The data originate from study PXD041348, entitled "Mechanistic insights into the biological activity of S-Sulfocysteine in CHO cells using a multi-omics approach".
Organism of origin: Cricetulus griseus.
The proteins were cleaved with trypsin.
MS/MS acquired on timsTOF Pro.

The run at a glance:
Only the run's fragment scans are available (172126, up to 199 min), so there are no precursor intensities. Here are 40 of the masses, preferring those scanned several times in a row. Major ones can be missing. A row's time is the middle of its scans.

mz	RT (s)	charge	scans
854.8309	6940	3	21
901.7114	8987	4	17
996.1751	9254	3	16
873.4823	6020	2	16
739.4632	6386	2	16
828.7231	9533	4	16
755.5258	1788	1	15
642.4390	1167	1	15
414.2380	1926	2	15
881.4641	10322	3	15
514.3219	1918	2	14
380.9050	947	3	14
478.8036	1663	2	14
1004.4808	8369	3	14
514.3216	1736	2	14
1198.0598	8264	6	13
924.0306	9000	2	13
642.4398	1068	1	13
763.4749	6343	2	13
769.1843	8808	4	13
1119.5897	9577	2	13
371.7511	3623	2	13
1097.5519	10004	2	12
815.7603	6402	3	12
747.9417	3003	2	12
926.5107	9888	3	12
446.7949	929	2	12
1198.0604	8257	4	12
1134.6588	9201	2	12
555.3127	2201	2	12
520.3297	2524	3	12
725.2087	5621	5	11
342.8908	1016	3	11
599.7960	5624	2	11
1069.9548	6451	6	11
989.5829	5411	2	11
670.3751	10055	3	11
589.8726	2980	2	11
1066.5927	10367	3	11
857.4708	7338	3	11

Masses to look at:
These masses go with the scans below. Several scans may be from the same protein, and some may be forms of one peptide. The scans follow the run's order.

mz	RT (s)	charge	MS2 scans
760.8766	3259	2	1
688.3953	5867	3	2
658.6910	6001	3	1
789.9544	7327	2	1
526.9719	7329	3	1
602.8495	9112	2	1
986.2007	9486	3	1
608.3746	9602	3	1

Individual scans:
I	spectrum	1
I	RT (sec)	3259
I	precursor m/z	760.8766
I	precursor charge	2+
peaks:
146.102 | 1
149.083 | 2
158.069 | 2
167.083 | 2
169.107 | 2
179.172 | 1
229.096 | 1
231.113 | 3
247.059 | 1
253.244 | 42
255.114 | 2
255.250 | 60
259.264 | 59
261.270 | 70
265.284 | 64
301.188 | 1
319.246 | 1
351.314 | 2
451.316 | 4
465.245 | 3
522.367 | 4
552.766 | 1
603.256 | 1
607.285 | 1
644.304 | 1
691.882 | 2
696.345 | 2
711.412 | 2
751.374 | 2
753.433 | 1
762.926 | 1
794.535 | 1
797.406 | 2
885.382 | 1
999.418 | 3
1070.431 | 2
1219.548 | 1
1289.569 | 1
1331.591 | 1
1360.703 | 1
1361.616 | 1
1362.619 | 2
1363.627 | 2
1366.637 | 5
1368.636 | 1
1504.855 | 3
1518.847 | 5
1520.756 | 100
Annotation: {"y1": 451.316, "y2": 522.367, "y4": 797.406, "b1": 465.245, "b5": 999.418, "b6": 1070.431, "a3": 696.345}
Call: [+304.2071]-C[+57.0215]MQC[+57.0215]DAK[+304.2071]
Chance of being right: 90%

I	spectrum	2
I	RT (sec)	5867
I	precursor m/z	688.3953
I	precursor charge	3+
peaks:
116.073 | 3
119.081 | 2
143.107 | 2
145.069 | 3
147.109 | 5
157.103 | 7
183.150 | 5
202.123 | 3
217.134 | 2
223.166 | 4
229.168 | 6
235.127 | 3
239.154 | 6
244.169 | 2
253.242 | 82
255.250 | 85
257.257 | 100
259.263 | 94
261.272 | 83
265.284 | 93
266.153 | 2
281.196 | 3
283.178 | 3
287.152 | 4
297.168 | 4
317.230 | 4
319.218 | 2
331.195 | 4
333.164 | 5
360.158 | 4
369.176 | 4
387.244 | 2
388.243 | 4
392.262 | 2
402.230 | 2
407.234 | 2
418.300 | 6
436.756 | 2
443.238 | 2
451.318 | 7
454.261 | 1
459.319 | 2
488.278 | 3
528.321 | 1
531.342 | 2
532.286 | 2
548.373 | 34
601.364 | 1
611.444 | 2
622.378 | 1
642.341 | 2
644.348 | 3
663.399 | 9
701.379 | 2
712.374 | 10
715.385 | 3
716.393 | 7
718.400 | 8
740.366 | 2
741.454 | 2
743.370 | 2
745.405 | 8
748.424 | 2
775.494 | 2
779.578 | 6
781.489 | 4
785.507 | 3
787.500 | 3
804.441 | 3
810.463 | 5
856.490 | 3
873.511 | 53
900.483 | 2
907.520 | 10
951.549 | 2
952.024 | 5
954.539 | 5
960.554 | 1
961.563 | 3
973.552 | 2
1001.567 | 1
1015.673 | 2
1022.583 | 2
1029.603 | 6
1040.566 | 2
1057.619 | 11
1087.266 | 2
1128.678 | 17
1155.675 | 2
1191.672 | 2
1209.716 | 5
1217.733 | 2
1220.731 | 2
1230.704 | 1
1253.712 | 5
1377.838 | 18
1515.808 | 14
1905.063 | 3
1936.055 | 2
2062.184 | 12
Annotation: {"y1": 451.318, "y2": 548.373, "y3": 663.399, "y4": 810.463, "y5": 907.520, "y5^2": 454.261, "b5": 873.511, "b9": 1253.712, "b11": 1515.808, "y2-NH3": 531.342, "y9-H2O^2": 644.348, "y10-NH3^2": 701.379, "b4-NH3": 741.454, "b5-NH3": 856.490, "b7-NH3": 1040.566}
Call: [+304.2071]-SRPIDPSVPFDPK[+304.2071]
Chance of being right: 98%

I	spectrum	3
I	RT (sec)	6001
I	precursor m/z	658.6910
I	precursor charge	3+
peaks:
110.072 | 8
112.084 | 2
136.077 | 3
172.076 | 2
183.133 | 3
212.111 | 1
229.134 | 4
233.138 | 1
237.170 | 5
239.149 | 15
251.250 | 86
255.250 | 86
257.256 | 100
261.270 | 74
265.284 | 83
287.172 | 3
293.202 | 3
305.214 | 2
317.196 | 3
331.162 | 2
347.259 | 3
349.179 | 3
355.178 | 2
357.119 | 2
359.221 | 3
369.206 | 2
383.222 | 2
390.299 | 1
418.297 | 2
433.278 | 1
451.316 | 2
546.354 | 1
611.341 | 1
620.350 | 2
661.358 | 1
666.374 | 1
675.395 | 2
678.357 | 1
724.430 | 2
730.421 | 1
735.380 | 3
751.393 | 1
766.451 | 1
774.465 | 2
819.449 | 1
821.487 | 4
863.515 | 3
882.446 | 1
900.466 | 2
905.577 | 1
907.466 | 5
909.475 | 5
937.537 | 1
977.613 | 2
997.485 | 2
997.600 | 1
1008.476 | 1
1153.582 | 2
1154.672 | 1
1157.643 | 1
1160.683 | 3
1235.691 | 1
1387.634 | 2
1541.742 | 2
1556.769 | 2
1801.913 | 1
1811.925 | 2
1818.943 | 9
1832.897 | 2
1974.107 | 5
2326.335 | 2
Annotation: {"y1": 451.316, "y2": 611.341, "y3": 724.430, "y4": 821.487, "y10": 1556.769, "b1": 418.297, "b3": 620.350, "b4": 735.380, "b5": 882.446, "b6": 997.485, "b7": 1153.582, "a1": 390.299, "whole tag": 305.214}
Call: [+304.2071]-LSDDFDRPLC[+57.0215]K[+304.2071]
Chance of being right: 90%

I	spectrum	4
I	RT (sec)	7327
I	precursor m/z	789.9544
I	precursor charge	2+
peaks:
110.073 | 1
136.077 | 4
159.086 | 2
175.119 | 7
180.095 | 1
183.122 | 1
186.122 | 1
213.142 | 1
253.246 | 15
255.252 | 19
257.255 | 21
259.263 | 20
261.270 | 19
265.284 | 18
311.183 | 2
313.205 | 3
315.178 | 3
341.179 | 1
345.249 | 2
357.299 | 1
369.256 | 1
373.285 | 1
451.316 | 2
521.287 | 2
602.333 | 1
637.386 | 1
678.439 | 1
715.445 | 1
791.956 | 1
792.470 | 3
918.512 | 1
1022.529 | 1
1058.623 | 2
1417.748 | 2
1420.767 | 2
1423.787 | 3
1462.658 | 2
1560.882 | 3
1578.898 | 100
Annotation: {"y1": 175.119, "y7": 715.445, "y10": 1058.623, "b2": 521.287, "b7": 1022.529, "precursor": 1578.898}
Call: [+304.2071]-TDITESALGVLR
Chance of being right: 90%

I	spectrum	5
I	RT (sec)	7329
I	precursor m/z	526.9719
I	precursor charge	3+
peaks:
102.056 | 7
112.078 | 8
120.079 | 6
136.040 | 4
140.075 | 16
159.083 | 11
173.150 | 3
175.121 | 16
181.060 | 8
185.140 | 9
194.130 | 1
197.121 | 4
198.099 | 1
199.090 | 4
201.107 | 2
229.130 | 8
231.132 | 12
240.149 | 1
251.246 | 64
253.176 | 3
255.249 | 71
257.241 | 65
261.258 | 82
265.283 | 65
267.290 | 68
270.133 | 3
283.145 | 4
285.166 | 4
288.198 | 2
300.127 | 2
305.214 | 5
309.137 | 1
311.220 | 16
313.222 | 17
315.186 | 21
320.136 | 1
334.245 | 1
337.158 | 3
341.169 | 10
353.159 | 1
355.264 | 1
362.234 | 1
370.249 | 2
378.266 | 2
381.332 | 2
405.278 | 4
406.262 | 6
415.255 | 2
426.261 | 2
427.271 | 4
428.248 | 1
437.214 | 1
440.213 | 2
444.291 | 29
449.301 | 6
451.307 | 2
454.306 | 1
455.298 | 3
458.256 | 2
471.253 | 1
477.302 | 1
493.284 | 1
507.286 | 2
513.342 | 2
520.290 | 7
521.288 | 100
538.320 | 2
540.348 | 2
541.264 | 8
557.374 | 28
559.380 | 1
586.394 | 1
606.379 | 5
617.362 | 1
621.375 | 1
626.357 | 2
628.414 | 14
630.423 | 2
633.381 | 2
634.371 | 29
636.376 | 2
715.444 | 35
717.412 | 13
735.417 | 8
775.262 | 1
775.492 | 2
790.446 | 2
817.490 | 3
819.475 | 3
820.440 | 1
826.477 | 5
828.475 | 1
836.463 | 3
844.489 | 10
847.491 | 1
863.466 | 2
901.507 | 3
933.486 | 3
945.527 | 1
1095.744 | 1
Same neutral mass as scan 4, at another charge and at about the same time. Shared peaks include that scan's b2, y1 and y7.
Annotation: {"y1": 175.121, "y2": 288.198, "y4": 444.291, "y5": 557.374, "y6": 628.414, "y7": 715.444, "y8": 844.489, "y9": 945.527, "b1": 406.262, "b2": 521.288, "b3": 634.371, "b4": 735.417, "y3-NH3": 370.249, "y4-NH3": 427.271, "y5-NH3": 540.348, "y8-H2O": 826.477, "b4-H2O": 717.412, "b6-H2O": 933.486, "a1": 378.266, "a3": 606.379, "Imm-E": 102.056, "whole tag": 305.214}
Call: [+304.2071]-TDITESALGVLR
Chance of being right: 99%

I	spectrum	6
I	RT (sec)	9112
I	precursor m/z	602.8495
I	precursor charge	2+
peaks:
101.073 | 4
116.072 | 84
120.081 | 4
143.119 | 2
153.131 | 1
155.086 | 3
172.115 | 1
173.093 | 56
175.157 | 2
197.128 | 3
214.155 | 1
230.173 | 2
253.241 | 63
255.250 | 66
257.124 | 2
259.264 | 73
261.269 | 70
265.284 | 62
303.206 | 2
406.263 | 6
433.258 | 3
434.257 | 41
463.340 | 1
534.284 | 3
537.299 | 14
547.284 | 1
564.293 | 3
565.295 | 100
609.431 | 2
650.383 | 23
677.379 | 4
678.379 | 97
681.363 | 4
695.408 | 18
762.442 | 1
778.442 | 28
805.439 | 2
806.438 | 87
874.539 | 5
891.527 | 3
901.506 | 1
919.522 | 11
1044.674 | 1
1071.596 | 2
Annotation: {"y1": 116.072, "y2": 173.093, "b1": 434.257, "b2": 565.295, "b3": 678.379, "b4": 806.438, "b5": 919.522, "b2-H2O": 547.284, "b5-H2O": 901.506, "a1": 406.263, "a2": 537.299, "a3": 650.383, "a4": 778.442, "a5": 891.527}
Call: [+304.2071]-EMLQLLGP
Chance of being right: 99%

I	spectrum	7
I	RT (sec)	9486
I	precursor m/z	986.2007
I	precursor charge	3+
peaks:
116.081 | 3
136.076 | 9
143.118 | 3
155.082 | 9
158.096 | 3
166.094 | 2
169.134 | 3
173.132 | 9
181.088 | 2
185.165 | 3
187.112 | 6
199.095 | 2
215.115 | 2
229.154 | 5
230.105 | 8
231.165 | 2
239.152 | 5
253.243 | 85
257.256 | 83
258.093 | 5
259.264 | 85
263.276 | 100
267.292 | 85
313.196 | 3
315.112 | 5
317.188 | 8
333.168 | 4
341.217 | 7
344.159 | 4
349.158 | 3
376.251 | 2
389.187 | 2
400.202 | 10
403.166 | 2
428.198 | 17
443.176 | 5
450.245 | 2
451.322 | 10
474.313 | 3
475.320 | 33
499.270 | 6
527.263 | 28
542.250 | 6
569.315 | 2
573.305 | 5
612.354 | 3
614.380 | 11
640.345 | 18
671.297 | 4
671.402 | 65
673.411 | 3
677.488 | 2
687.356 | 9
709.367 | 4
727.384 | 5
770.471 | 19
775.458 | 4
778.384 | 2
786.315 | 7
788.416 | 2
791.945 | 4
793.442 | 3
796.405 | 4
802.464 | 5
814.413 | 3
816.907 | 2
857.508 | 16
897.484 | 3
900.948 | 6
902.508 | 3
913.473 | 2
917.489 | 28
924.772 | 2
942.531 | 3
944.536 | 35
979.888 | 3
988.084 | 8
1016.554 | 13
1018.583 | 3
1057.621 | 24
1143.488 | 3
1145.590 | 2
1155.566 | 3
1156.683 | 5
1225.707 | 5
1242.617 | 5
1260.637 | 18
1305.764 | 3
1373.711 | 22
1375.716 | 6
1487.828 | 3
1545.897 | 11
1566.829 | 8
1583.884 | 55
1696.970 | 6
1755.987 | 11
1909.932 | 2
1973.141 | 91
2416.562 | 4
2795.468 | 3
Annotation: {"y1": 451.322, "y2": 614.380, "y3": 671.402, "y4": 770.471, "y5": 857.508, "y6": 944.536, "y7": 1057.621, "y8": 1156.683, "y12": 1583.884, "y13": 1696.970, "b1": 376.251, "b2": 475.320, "b4": 673.411, "b5": 802.464, "b6": 917.489, "b7": 1016.554, "b8": 1145.590, "b9": 1260.637, "b10": 1373.711, "y12-NH3": 1566.829, "y14-H2O^2": 897.484, "b9-H2O": 1242.617, "internal-PC[+57.0215]G": 315.112, "internal-IPC[+57.0215]G": 428.198, "internal-PTED": 443.176, "internal-PC[+57.0215]GLV": 527.263, "internal-PC[+57.0215]GLVL": 640.345, "Imm-Y": 136.076}
Call: [+304.2071]-AVPTEDVEDIPC[+57.0215]GLVLSSVGYK[+304.2071]
Chance of being right: 99%

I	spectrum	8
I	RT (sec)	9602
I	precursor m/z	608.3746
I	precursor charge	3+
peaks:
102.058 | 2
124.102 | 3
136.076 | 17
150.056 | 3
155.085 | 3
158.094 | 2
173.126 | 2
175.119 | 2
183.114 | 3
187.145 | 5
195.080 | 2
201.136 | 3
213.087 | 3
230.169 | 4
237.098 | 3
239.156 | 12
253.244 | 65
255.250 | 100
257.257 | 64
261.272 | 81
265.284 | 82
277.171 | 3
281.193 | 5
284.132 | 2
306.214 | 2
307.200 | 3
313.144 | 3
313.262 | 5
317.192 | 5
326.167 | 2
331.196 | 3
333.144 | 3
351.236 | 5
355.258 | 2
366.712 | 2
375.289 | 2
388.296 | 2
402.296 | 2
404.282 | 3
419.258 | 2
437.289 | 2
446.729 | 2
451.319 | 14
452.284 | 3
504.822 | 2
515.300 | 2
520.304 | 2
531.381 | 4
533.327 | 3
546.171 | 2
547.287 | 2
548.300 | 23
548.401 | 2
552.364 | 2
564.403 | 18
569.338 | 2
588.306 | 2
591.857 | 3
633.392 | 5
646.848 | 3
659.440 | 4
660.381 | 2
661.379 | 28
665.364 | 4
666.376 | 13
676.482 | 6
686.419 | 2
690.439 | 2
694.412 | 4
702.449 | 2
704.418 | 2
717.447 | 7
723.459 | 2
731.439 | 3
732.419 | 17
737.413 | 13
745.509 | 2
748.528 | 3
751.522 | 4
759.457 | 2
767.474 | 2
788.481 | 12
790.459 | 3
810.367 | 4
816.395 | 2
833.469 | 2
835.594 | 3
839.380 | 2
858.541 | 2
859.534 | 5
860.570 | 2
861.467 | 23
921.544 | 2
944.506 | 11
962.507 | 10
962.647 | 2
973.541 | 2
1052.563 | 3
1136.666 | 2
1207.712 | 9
Annotation: {"y1": 451.319, "y2": 564.403, "y4": 748.528, "y6": 962.647, "b1": 419.258, "b2": 548.300, "b3": 661.379, "b4": 732.419, "b5": 861.467, "b6": 962.507, "y10-NH3^2": 694.412, "b6-H2O": 944.506, "a2": 520.304, "a3": 633.392, "a5": 833.469}
Call: [+304.2071]-NELAETLALLK[+304.2071]
Chance of being right: 99%

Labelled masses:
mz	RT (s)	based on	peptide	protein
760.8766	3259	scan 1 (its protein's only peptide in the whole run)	[+304.2071]-C[+57.0215]MQC[+57.0215]DAK[+304.2071]	Zinc finger FYVE domain-containing protein 21 isoform X1 (A0A9J7G332) (rests on one peptide)
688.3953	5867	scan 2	[+304.2071]-SRPIDPSVPFDPK[+304.2071]	Fdxr
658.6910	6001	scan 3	[+304.2071]-LSDDFDRPLC[+57.0215]K[+304.2071]	Remodeling and spacing factor 1 (A0A8C2LNM1)
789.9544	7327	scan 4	[+304.2071]-TDITESALGVLR	Fdxr
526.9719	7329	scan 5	[+304.2071]-TDITESALGVLR	Fdxr
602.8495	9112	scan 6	[+304.2071]-EMLQLLGP	Fdxr
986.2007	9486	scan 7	[+304.2071]-AVPTEDVEDIPC[+57.0215]GLVLSSVGYK[+304.2071]	Fdxr
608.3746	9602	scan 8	[+304.2071]-NELAETLALLK[+304.2071]	Remodeling and spacing factor 1 (A0A8C2LNM1)

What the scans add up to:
- Scans 2, 4, 5, 6 and 7: 4 peptides of NADPH:adrenodoxin oxidoreductase, mitochondrial (Fdxr, A0A8C2LAK7). These scans cover residues 207-218, 344-378 and 486-493 of its 493 residues.
- Scans 3 and 8: 2 peptides of Remodeling and spacing factor 1 (A0A8C2LNM1). These scans cover residues 197-207 and 392-402 of its 1434 residues.